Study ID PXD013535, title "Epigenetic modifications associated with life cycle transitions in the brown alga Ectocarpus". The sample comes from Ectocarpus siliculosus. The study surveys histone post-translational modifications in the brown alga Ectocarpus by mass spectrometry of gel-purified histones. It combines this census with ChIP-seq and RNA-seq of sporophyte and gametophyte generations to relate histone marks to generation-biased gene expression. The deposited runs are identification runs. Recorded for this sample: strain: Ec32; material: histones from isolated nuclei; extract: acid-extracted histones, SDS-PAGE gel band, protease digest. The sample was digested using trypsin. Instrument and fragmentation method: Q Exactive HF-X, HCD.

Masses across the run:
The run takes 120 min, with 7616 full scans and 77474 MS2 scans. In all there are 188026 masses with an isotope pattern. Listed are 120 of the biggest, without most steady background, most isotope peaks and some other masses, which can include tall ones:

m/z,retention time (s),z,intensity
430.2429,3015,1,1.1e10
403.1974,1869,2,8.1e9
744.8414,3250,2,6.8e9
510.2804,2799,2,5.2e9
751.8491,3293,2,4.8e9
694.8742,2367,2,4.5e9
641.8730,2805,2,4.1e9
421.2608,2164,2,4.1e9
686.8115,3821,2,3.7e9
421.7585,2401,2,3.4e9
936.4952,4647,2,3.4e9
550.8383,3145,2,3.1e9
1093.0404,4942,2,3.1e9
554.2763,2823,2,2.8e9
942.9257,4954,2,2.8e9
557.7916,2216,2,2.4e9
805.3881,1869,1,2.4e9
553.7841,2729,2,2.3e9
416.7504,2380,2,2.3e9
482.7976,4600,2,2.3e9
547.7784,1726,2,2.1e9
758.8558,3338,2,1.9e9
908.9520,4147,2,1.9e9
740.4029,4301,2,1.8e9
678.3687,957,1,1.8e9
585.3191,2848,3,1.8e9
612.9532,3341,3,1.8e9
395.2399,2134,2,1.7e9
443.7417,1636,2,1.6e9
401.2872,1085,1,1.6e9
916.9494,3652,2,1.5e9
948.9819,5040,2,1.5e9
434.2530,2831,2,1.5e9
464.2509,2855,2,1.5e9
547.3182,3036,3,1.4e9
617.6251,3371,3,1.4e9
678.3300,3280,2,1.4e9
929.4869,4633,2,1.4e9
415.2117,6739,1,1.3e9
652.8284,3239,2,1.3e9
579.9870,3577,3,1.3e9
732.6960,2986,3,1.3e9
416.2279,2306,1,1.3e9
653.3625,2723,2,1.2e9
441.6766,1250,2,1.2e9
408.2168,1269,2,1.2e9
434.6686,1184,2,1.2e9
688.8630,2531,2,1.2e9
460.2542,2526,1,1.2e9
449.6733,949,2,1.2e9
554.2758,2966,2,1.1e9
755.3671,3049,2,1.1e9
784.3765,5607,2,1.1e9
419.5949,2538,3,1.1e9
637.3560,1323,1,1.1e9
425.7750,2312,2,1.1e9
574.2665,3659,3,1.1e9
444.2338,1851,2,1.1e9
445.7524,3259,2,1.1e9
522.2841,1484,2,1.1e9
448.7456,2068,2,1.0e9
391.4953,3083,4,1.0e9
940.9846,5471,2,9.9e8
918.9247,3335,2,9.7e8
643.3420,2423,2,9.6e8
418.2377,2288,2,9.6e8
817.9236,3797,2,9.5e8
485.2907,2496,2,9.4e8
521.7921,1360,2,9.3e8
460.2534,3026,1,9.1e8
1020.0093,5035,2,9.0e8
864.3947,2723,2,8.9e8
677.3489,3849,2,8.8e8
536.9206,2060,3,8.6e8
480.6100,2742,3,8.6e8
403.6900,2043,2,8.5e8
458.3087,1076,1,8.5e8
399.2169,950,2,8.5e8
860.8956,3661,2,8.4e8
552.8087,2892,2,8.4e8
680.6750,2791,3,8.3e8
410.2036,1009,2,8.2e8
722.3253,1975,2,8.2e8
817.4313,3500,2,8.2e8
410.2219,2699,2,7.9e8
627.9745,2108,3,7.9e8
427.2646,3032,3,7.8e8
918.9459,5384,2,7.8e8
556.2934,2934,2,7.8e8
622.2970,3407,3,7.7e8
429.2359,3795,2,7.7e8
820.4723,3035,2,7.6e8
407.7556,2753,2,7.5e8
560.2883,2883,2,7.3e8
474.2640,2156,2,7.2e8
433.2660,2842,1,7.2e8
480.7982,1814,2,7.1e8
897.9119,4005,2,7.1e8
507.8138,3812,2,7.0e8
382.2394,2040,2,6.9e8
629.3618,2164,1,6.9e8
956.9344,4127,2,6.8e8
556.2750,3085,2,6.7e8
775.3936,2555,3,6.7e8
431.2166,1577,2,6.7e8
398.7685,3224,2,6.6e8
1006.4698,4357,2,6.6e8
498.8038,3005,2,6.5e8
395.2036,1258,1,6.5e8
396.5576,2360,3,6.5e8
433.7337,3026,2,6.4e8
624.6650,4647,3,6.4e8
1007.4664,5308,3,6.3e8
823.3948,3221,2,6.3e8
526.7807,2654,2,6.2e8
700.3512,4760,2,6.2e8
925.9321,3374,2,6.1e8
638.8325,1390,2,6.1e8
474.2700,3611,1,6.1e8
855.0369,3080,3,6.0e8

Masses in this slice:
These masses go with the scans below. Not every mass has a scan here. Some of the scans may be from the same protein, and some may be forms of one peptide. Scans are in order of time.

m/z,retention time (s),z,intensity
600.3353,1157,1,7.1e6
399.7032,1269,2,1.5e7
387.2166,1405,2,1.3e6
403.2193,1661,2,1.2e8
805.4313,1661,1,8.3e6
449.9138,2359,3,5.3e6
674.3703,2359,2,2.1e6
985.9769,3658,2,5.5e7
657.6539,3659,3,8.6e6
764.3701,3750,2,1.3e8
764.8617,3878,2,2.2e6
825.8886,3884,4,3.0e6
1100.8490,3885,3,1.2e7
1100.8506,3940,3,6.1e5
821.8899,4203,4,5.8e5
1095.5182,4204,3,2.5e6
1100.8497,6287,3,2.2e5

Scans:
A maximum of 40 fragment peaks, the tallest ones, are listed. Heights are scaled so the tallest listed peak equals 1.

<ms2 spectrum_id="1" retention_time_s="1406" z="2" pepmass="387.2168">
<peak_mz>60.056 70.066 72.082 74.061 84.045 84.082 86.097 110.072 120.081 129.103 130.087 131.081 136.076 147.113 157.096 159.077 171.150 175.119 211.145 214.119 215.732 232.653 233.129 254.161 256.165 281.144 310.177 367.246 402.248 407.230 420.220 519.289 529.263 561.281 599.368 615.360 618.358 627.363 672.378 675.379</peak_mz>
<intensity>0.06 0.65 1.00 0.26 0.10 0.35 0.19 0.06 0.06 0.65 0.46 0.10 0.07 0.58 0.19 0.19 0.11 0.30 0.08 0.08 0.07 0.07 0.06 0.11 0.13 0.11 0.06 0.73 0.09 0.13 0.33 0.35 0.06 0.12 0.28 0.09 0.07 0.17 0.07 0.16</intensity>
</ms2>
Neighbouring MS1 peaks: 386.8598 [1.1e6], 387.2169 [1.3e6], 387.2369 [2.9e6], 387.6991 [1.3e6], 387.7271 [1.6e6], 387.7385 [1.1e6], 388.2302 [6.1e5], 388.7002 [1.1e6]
Assignment: TGGGVLNR - 55% or other - 45%
From: Uncharacterized protein (Esi_0115_0034, D7FHY2), if the peptide is right
Marked peaks: 72.082 -> imm V, 74.061 -> a_1, 86.097 -> imm L/I, 131.081 -> a_2, 159.077 -> b_2, 175.119 -> y_1, 214.119 -> internal GGV, 402.248 -> y_3, 615.360 -> y_6, 672.378 -> y_7

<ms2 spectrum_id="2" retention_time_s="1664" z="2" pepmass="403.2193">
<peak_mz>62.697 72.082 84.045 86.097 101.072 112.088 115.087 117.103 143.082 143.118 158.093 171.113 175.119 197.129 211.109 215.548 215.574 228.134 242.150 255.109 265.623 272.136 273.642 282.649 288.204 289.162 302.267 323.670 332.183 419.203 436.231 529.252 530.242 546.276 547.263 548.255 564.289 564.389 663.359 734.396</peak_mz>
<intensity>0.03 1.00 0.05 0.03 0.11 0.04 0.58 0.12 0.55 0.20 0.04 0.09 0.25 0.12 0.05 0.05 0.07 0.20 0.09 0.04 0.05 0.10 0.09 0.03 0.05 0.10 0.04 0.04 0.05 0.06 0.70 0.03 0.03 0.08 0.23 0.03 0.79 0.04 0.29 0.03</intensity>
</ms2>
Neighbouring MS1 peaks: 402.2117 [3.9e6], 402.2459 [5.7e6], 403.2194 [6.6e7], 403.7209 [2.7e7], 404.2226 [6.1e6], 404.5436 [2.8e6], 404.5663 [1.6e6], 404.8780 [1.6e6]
Assignment: AAVQFNR - 95%
From: Uncharacterized protein (Esi_0115_0034, D7FHY2)
Marked peaks: 72.082 -> imm V, 84.045 -> imm Q-NH3, 101.072 -> imm Q, 112.088 -> imm R-NH3, 115.087 -> a_2, 143.082 -> b_2, 143.118 -> internal AV-CO, 158.093 -> y_1-NH3, 171.113 -> internal AV, 175.119 -> y_1, 228.134 -> internal VQ, 242.150 -> b_3, 272.136 -> y_2-NH3, 282.649 -> y_4^2, 289.162 -> y_2, 323.670 -> y_5-NH3^2, 332.183 -> y_5^2, 419.203 -> y_3-NH3, 436.231 -> y_3, 546.276 -> y_4-H2O, 547.263 -> y_4-NH3, 564.289 -> y_4, 663.359 -> y_5, 734.396 -> y_6

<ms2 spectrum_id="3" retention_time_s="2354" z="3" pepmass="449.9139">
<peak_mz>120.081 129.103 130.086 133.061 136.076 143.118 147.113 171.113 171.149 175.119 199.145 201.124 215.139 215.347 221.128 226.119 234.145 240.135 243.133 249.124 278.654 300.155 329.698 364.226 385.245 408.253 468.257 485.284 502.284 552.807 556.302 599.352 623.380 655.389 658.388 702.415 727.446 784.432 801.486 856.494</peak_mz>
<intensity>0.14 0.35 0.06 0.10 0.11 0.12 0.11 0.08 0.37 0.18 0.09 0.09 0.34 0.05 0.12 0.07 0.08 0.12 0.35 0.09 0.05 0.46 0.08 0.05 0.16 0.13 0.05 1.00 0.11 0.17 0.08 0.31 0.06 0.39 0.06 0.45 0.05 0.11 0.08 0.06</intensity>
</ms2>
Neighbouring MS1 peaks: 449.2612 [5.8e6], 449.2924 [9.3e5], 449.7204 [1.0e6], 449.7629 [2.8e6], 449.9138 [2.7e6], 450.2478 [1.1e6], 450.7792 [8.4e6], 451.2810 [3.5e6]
Assignment: GSVTFEKPEVVR - 99%
From: Uncharacterized protein (Esi_0115_0034, D7FHY2)
Marked peaks: 120.081 -> imm F, 175.119 -> y_1, 226.119 -> b_3-H2O, 364.226 -> y_6^2, 502.284 -> y_8^2, 552.807 -> y_9^2, 599.352 -> y_5, 727.446 -> y_6, 856.494 -> y_7

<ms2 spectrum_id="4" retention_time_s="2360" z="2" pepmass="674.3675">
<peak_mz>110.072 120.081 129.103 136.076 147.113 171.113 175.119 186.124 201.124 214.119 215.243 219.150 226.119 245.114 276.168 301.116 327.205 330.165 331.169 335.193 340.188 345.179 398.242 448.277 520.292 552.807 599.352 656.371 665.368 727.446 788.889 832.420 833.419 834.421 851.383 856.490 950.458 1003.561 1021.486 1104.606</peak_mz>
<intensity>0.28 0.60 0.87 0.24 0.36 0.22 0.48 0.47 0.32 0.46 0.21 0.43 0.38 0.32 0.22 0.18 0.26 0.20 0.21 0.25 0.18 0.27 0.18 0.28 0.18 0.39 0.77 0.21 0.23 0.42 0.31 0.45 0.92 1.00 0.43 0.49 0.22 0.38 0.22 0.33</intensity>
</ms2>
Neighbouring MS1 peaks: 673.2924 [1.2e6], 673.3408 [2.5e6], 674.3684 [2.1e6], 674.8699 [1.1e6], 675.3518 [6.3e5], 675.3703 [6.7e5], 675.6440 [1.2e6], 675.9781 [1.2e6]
The same neutral mass as scan 3, at another charge and at about the same time. The peaks in common include that scan's y_1, y_5, y_6, y_7 and y_9^2.
Assignment: GSVTFEKPEVVR - 99%
From: Uncharacterized protein (Esi_0115_0034, D7FHY2)
Marked peaks: 120.081 -> imm F, 175.119 -> y_1, 226.119 -> b_3-H2O, 345.179 -> b_4, 552.807 -> y_9^2, 599.352 -> y_5, 665.368 -> parent-H2O^2, 727.446 -> y_6, 856.490 -> y_7, 1003.561 -> y_8, 1104.606 -> y_9

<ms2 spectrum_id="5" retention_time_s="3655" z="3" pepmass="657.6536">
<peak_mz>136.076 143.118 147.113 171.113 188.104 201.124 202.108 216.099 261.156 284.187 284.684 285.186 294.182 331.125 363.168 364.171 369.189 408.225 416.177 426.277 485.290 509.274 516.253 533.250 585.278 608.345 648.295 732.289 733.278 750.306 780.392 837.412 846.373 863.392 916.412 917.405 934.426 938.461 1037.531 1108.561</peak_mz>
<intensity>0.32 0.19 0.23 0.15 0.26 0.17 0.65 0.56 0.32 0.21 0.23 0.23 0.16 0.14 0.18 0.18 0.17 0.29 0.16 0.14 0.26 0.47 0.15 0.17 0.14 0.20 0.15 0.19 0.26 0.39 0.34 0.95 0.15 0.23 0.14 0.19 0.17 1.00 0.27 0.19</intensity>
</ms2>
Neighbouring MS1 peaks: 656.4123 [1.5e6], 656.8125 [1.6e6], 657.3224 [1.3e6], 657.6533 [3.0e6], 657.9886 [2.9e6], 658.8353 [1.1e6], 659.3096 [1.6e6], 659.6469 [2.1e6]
Assignment: NTAEYGGGIAVTGGDVTFNK - 99%
From: Uncharacterized protein (Esi_0115_0034, D7FHY2)
Marked peaks: 136.076 -> imm Y, 143.118 -> internal GI-CO, 147.113 -> y_1, 171.113 -> internal GI, 188.104 -> a_2, 201.124 -> internal VT, 216.099 -> b_2, 261.156 -> y_2, 331.125 -> internal TGGD, 363.168 -> internal TFN, 408.225 -> y_3, 416.177 -> b_4, 509.274 -> y_4, 608.345 -> y_5, 733.278 -> b_8-NH3, 750.306 -> b_8, 780.392 -> y_7, 837.412 -> y_8, 846.373 -> b_9-NH3, 863.392 -> b_9, 916.412 -> b_10-H2O, 917.405 -> b_10-NH3, 934.426 -> b_10, 938.461 -> y_9, 1037.531 -> y_10, 1108.561 -> y_11

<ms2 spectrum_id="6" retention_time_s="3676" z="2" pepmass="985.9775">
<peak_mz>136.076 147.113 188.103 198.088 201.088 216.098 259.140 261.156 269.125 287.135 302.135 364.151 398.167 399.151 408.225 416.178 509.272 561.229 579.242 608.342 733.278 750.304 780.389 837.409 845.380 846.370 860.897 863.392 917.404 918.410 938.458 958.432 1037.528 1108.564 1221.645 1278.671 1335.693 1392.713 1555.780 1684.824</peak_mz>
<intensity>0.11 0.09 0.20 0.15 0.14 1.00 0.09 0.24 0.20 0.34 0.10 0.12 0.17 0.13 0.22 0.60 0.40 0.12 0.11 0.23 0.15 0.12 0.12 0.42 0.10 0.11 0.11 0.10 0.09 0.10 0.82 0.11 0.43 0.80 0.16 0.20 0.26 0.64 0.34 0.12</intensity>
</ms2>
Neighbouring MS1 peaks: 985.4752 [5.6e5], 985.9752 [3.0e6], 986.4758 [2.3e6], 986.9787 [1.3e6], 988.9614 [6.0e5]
Same neutral mass as scan 5, at another charge and at about the same time. Shared peaks include that scan's y_3, y_4, y_5, y_7, y_8, y_9, y_10 and y_11.
Assignment: NTAEYGGGIAVTGGDVTFNK - 99%
From: Uncharacterized protein (Esi_0115_0034, D7FHY2)
Marked peaks: 136.076 -> imm Y, 147.113 -> y_1, 188.103 -> a_2, 198.088 -> b_2-H2O, 201.088 -> internal AE, 216.098 -> b_2, 259.140 -> a_3, 261.156 -> y_2, 269.125 -> b_3-H2O, 287.135 -> b_3, 302.135 -> internal TAE, 364.151 -> internal AEY, 398.167 -> b_4-H2O, 399.151 -> b_4-NH3, 408.225 -> y_3, 416.178 -> b_4, 509.272 -> y_4, 561.229 -> b_5-H2O, 579.242 -> b_5, 608.342 -> y_5, 733.278 -> b_8-NH3, 750.304 -> b_8, 780.389 -> y_7, 837.409 -> y_8, 845.380 -> b_9-H2O, 846.370 -> b_9-NH3, 863.392 -> b_9, 917.404 -> b_10-NH3, 918.410 -> b_10-NH3 M+1, 938.458 -> y_9, 1037.528 -> y_10, 1108.564 -> y_11, 1221.645 -> y_12, 1278.671 -> y_13, 1335.693 -> y_14, 1392.713 -> y_15, 1555.780 -> y_16, 1684.824 -> y_17

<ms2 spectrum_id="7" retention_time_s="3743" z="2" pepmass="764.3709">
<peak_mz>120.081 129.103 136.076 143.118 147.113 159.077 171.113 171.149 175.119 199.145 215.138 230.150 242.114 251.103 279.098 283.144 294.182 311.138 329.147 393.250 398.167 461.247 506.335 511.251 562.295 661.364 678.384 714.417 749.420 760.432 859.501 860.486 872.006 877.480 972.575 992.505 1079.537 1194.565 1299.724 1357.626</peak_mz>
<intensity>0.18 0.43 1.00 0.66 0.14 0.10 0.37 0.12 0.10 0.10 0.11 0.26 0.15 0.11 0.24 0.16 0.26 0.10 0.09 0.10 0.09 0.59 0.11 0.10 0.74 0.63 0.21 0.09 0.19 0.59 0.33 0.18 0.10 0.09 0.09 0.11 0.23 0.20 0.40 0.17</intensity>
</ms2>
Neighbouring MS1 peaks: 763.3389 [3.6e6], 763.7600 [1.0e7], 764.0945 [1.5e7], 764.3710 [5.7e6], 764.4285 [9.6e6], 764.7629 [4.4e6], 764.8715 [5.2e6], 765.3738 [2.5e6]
Assignment: AVYDSDQAGDLVFK - 99%
From: Uncharacterized protein (Esi_0115_0034, D7FHY2)
Marked peaks: 120.081 -> imm F, 129.103 -> y_1-H2O, 136.076 -> imm Y, 143.118 -> a_2, 147.113 -> y_1, 171.113 -> b_2, 251.103 -> internal YD-CO, 279.098 -> internal YD, 294.182 -> y_2, 393.250 -> y_3, 506.335 -> y_4, 678.384 -> y_6, 749.420 -> y_7, 877.480 -> y_8, 992.505 -> y_9, 1079.537 -> y_10, 1194.565 -> y_11, 1357.626 -> y_12
Likely co-fragmented peptide: ASTSSITLTKPETIVVVTGATGR/3 at m/z 763.76, with 159.077 -> b_2, 175.119 -> y_1, 461.247 -> y_5, 562.295 -> y_6, 661.364 -> y_7, 760.432 -> y_8, 859.501 -> y_9, 1299.724 -> y_13

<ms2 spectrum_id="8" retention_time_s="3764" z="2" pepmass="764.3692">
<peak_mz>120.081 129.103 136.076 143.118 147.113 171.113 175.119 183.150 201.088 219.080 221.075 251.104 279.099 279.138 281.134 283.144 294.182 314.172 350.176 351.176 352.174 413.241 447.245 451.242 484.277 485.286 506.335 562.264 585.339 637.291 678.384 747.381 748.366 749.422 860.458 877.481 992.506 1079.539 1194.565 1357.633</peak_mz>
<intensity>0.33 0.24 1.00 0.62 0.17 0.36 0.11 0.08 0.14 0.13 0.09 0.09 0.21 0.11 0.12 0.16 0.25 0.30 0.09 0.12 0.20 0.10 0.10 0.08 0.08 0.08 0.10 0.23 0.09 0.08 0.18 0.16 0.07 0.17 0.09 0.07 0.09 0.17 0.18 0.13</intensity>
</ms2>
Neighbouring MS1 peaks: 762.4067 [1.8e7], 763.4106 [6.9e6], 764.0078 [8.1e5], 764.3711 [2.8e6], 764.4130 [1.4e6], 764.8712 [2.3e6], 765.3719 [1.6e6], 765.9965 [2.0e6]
Same precursor as scan 7 and at about the same time. Recurring here: that scan's y_4, y_6, y_7, y_8, y_9, y_10, y_11 and y_12.
Assignment: AVYDSDQAGDLVFK - 99%
From: Uncharacterized protein (Esi_0115_0034, D7FHY2)
Marked peaks: 120.081 -> imm F, 129.103 -> y_1-H2O, 136.076 -> imm Y, 143.118 -> a_2, 147.113 -> y_1, 171.113 -> b_2, 251.104 -> internal YD-CO, 279.099 -> internal YD, 294.182 -> y_2, 506.335 -> y_4, 678.384 -> y_6, 749.422 -> y_7, 860.458 -> y_8-NH3, 877.481 -> y_8, 992.506 -> y_9, 1079.539 -> y_10, 1194.565 -> y_11, 1357.633 -> y_12

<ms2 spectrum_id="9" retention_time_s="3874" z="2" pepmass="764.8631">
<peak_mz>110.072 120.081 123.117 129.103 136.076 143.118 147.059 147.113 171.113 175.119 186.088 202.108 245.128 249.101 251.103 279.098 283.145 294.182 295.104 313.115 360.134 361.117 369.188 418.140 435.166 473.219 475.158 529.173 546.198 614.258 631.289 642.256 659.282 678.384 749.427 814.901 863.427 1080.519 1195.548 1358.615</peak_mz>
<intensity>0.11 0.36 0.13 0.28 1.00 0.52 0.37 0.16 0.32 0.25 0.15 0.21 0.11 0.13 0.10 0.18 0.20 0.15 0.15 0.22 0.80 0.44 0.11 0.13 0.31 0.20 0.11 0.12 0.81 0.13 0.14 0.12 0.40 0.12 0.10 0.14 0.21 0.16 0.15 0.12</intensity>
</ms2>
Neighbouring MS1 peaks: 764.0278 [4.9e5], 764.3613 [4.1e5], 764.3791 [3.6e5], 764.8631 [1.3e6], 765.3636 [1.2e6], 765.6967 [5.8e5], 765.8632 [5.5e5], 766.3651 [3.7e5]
Relative to scan 7, the neutral mass is about 0.98 Da heavier. Recurring here: scan 7's b_2, y_1, y_2, y_6 and y_7. Moved by the same mass: scan 7's y_10 to 1080.519, y_11 to 1195.548, y_12 to 1358.615.
Assignment: AVYDSDQ[+0.9840]AGDLVFK - 95%
From: Uncharacterized protein (Esi_0115_0034, D7FHY2)
Marked peaks: 120.081 -> imm F, 129.103 -> y_1-H2O, 136.076 -> imm Y, 143.118 -> a_2, 147.113 -> y_1, 171.113 -> b_2, 294.182 -> y_2, 678.384 -> y_6, 749.427 -> y_7, 1080.519 -> y_10, 1195.548 -> y_11, 1358.615 -> y_12

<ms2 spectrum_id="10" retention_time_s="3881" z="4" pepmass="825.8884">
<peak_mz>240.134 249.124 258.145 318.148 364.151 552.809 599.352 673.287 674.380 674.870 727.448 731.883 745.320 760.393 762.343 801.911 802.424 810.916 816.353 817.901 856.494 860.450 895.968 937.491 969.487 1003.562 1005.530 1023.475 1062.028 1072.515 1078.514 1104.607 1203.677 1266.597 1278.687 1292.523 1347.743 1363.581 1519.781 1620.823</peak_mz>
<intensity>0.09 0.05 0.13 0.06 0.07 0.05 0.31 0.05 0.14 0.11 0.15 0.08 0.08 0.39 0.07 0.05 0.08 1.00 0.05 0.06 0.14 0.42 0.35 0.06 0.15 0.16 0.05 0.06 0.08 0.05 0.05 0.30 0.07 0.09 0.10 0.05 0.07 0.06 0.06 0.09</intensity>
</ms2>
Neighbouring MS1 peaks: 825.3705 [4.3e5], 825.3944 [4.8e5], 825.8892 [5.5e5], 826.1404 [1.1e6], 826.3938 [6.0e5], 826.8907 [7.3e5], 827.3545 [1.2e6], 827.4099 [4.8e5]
Relative to scan 4, the neutral mass is about 1952.80 Da heavier. The peaks in common include scan 4's y_5, y_6, y_7, y_8, y_9 and y_9^2.
Assignment: GVTFDGNAAEDTGGAM[+15.9949]AVTGDGSVTFEKPEVVR - 99%
From: Uncharacterized protein (Esi_0115_0034, D7FHY2)
Marked peaks: 240.134 -> b_3-H2O, 249.124 -> internal TF, 258.145 -> b_3, 318.148 -> internal M[+15.9949]AV, 364.151 -> internal TFD, 552.809 -> y_9^2, 599.352 -> y_5, 727.448 -> y_6, 731.883 -> y_13^2, 745.320 -> b_8-NH3, 760.393 -> y_14^2, 762.343 -> b_8, 801.911 -> y_15-H2O^2, 810.916 -> y_15^2, 816.353 -> b_9-NH3, 856.494 -> y_7, 860.450 -> y_16^2, 895.968 -> y_17^2, 937.491 -> y_18-CH4SO^2, 969.487 -> y_18^2, 1003.562 -> y_8, 1062.028 -> y_21^2, 1104.607 -> y_9, 1203.677 -> y_10, 1363.581 -> b_15, 1519.781 -> y_14, 1620.823 -> y_15

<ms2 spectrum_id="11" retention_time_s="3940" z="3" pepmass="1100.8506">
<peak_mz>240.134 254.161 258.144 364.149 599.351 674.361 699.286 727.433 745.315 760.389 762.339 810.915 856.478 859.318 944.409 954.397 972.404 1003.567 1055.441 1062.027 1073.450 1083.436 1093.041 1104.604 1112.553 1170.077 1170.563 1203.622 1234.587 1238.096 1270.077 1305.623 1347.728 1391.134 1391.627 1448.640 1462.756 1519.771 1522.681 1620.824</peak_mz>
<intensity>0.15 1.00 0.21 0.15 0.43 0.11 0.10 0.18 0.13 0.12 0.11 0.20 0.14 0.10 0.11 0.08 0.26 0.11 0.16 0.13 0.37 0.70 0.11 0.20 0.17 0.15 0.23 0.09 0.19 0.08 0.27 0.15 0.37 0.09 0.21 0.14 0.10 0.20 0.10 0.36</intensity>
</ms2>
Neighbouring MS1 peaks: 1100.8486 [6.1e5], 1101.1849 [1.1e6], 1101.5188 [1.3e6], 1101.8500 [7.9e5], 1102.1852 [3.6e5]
The same neutral mass as scan 10, at another charge. The peaks in common include that scan's y_7, y_8, y_9, y_14, y_14^2, y_15, y_15^2 and y_21^2.
Assignment: GVTFDGNAAEDTGGAM[+15.9949]AVTGDGSVTFEKPEVVR - 99%
From: Uncharacterized protein (Esi_0115_0034, D7FHY2)
Marked peaks: 240.134 -> b_3-H2O, 258.144 -> b_3, 364.149 -> internal TFD, 599.351 -> y_5, 674.361 -> y_12^2, 745.315 -> b_8-NH3, 760.389 -> y_14^2, 762.339 -> b_8, 810.915 -> y_15^2, 856.478 -> y_7, 944.409 -> b_10-H2O, 1003.567 -> y_8, 1062.027 -> y_21^2, 1104.604 -> y_9, 1112.553 -> y_22^2, 1170.077 -> y_23^2, 1234.587 -> y_24^2, 1305.623 -> y_26^2, 1347.728 -> y_12, 1391.134 -> y_28^2, 1391.627 -> b_29-NH3^2, 1462.756 -> y_13, 1519.771 -> y_14, 1620.824 -> y_15

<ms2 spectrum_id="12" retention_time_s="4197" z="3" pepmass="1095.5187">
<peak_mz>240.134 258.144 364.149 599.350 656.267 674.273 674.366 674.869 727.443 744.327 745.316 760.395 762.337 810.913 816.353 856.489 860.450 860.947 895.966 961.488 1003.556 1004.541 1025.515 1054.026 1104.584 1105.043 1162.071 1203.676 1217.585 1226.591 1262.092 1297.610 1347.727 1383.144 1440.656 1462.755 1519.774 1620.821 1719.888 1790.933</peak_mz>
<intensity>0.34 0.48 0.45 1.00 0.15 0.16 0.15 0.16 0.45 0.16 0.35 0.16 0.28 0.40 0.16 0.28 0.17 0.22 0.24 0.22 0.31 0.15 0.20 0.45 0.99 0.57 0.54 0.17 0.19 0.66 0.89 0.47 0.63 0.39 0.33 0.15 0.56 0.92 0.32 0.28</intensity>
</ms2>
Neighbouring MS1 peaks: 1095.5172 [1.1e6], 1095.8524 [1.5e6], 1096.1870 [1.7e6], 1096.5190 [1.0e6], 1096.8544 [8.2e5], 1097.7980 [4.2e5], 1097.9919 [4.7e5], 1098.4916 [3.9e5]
Against scan 10, the neutral mass is about 15.99 Da lighter. Shared peaks include scan 10's y_8, y_10, y_14, y_14^2, y_15, y_15^2, y_16^2 and y_17^2. Shifted by that mass, divided by the ion's charge: that scan's y_18^2 to 961.488, y_21^2 to 1054.026.
Assignment: GVTFDGNAAEDTGGAMAVTGDGSVTFEKPEVVR - 99%
From: Uncharacterized protein (Esi_0115_0034, D7FHY2)
Marked peaks: 240.134 -> b_3-H2O, 258.144 -> b_3, 364.149 -> internal TFD, 599.350 -> y_5, 674.273 -> b_7-NH3, 674.366 -> y_12^2, 674.869 -> y_12^2 M+1, 727.443 -> y_6, 744.327 -> b_8-H2O, 745.316 -> b_8-NH3, 760.395 -> y_14^2, 762.337 -> b_8, 810.913 -> y_15^2, 816.353 -> b_9-NH3, 856.489 -> y_7, 860.450 -> y_16^2, 860.947 -> y_16^2 M+1, 895.966 -> y_17^2, 961.488 -> y_18^2, 1003.556 -> y_8, 1025.515 -> y_20^2, 1054.026 -> y_21^2, 1162.071 -> y_23^2, 1203.676 -> y_10, 1217.585 -> y_24-H2O^2, 1226.591 -> y_24^2, 1262.092 -> y_25^2, 1297.610 -> y_26^2, 1347.727 -> y_12, 1383.144 -> y_28^2, 1440.656 -> y_29^2, 1462.755 -> y_13, 1519.774 -> y_14, 1620.821 -> y_15, 1719.888 -> y_16, 1790.933 -> y_17

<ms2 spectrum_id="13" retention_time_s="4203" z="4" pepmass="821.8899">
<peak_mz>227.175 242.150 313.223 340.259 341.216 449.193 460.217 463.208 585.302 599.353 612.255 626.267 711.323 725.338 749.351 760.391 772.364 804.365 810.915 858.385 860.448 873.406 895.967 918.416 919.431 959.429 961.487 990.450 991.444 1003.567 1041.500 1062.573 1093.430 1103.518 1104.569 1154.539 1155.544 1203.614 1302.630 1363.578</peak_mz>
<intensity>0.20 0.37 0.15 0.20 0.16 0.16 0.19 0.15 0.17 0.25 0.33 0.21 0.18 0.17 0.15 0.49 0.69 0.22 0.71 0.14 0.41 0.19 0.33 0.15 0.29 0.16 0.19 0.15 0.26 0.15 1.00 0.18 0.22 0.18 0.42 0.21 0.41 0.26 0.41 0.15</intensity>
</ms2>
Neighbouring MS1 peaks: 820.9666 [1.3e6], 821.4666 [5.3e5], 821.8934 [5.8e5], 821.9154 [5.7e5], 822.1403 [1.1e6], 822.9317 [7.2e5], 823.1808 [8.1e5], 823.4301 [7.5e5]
The same neutral mass as scan 12, at another charge and at about the same time. The peaks in common include scan 12's y_5, y_14^2, y_15^2, y_16^2, y_17^2 and y_18^2.
Assignment: GVTFDGNAAEDTGGAMAVTGDGSVTFEKPEVVR - 90%
From: Uncharacterized protein (Esi_0115_0034, D7FHY2)
Marked peaks: 599.353 -> y_5, 760.391 -> y_14^2, 810.915 -> y_15^2, 860.448 -> y_16^2, 895.967 -> y_17^2, 961.487 -> y_18^2, 1363.578 -> b_15

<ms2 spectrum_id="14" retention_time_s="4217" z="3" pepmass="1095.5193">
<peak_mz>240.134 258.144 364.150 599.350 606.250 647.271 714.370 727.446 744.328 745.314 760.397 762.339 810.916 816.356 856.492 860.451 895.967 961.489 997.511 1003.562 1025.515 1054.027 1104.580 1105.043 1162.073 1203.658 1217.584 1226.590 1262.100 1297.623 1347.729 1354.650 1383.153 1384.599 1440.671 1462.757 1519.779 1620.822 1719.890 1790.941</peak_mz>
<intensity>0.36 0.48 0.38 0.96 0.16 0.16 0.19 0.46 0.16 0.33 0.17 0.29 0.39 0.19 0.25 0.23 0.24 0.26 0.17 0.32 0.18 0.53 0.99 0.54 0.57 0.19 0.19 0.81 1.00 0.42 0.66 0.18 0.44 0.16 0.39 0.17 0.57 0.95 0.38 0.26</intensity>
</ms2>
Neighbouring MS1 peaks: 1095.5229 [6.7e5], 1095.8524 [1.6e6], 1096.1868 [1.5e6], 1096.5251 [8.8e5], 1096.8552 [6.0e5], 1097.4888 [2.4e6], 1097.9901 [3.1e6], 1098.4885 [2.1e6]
The same precursor as scan 12 and at about the same time. The peaks in common include that scan's y_20^2, y_21^2, y_23^2, y_24^2, y_25^2, y_26^2, y_28^2 and y_29^2.
Assignment: GVTFDGNAAEDTGGAMAVTGDGSVTFEKPEVVR - 99%
From: Uncharacterized protein (Esi_0115_0034, D7FHY2)
Marked peaks: 240.134 -> b_3-H2O, 258.144 -> b_3, 364.150 -> internal TFD, 599.350 -> y_5, 727.446 -> y_6, 744.328 -> b_8-H2O, 745.314 -> b_8-NH3, 760.397 -> y_14^2, 762.339 -> b_8, 810.916 -> y_15^2, 816.356 -> b_9-NH3, 856.492 -> y_7, 860.451 -> y_16^2, 895.967 -> y_17^2, 961.489 -> y_18^2, 1003.562 -> y_8, 1025.515 -> y_20^2, 1054.027 -> y_21^2, 1162.073 -> y_23^2, 1203.658 -> y_10, 1217.584 -> y_24-H2O^2, 1226.590 -> y_24^2, 1262.100 -> y_25^2, 1297.623 -> y_26^2, 1347.729 -> y_12, 1354.650 -> y_27^2, 1383.153 -> y_28^2, 1440.671 -> y_29^2, 1462.757 -> y_13, 1519.779 -> y_14, 1620.822 -> y_15, 1719.890 -> y_16, 1790.941 -> y_17

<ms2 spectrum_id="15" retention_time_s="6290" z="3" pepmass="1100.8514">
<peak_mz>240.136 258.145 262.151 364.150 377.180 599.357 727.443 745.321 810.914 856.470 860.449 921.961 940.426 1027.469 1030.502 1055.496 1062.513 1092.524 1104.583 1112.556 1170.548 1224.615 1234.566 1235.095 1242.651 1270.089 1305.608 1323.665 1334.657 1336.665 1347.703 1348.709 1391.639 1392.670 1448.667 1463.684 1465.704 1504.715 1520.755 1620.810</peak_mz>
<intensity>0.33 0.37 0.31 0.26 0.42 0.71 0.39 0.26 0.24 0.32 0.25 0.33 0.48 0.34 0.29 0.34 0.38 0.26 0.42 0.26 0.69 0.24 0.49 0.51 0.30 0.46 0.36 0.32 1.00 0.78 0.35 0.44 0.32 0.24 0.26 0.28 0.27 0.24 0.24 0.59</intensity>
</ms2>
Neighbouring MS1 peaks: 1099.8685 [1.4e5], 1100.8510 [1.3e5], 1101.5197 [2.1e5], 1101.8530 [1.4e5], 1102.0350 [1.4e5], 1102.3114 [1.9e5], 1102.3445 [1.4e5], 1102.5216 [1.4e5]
The same precursor as scan 11, but 39 min later. Recurring here: that scan's y_5, y_9, y_12, y_15, y_15^2, y_22^2, y_24^2 and y_26^2.
Assignment: GVTFDGNAAEDTGGAM[+15.9949]AVTGDGSVTFEKPEVVR - 90%
From: Uncharacterized protein (Esi_0115_0034, D7FHY2)
Marked peaks: 240.136 -> b_3-H2O, 258.145 -> b_3, 364.150 -> internal TFD, 599.357 -> y_5, 727.443 -> y_6, 745.321 -> b_8-NH3, 810.914 -> y_15^2, 860.449 -> y_16^2, 1104.583 -> y_9, 1112.556 -> y_22^2, 1234.566 -> y_24^2, 1270.089 -> y_25^2, 1305.608 -> y_26^2, 1347.703 -> y_12, 1348.709 -> y_12 M+1, 1448.667 -> y_29^2, 1620.810 -> y_15

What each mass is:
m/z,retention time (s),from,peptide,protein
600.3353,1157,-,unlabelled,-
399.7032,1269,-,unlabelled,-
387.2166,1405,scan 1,TGGGVLNR (uncertain),"Uncharacterized protein (D7FHY2), if the peptide is right"
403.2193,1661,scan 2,AAVQFNR,Uncharacterized protein (D7FHY2)
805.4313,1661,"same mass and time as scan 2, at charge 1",AAVQFNR,Uncharacterized protein (D7FHY2)
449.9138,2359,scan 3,GSVTFEKPEVVR,Uncharacterized protein (D7FHY2)
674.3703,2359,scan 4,GSVTFEKPEVVR,Uncharacterized protein (D7FHY2)
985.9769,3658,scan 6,NTAEYGGGIAVTGGDVTFNK,Uncharacterized protein (D7FHY2)
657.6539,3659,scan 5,NTAEYGGGIAVTGGDVTFNK,Uncharacterized protein (D7FHY2)
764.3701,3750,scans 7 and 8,AVYDSDQAGDLVFK,Uncharacterized protein (D7FHY2)
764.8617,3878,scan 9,AVYDSDQ[+0.9840]AGDLVFK,Uncharacterized protein (D7FHY2)
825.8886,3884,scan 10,GVTFDGNAAEDTGGAM[+15.9949]AVTGDGSVTFEKPEVVR,Uncharacterized protein (D7FHY2)
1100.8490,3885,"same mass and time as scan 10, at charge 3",GVTFDGNAAEDTGGAM[+15.9949]AVTGDGSVTFEKPEVVR,Uncharacterized protein (D7FHY2)
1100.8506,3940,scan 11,GVTFDGNAAEDTGGAM[+15.9949]AVTGDGSVTFEKPEVVR,Uncharacterized protein (D7FHY2)
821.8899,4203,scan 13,GVTFDGNAAEDTGGAMAVTGDGSVTFEKPEVVR,Uncharacterized protein (D7FHY2)
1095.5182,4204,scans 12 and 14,GVTFDGNAAEDTGGAMAVTGDGSVTFEKPEVVR,Uncharacterized protein (D7FHY2)
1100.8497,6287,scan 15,GVTFDGNAAEDTGGAM[+15.9949]AVTGDGSVTFEKPEVVR,Uncharacterized protein (D7FHY2)

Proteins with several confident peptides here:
- Scans 2, 3, 4, 5, 6, 7, 8, 9, 10, 11, 12, 13, 14 and 15: 5 peptides of Uncharacterized protein (Esi_0115_0034, D7FHY2). These scans cover residues 278-351 of its 396 residues. Scan 1 may belong here too.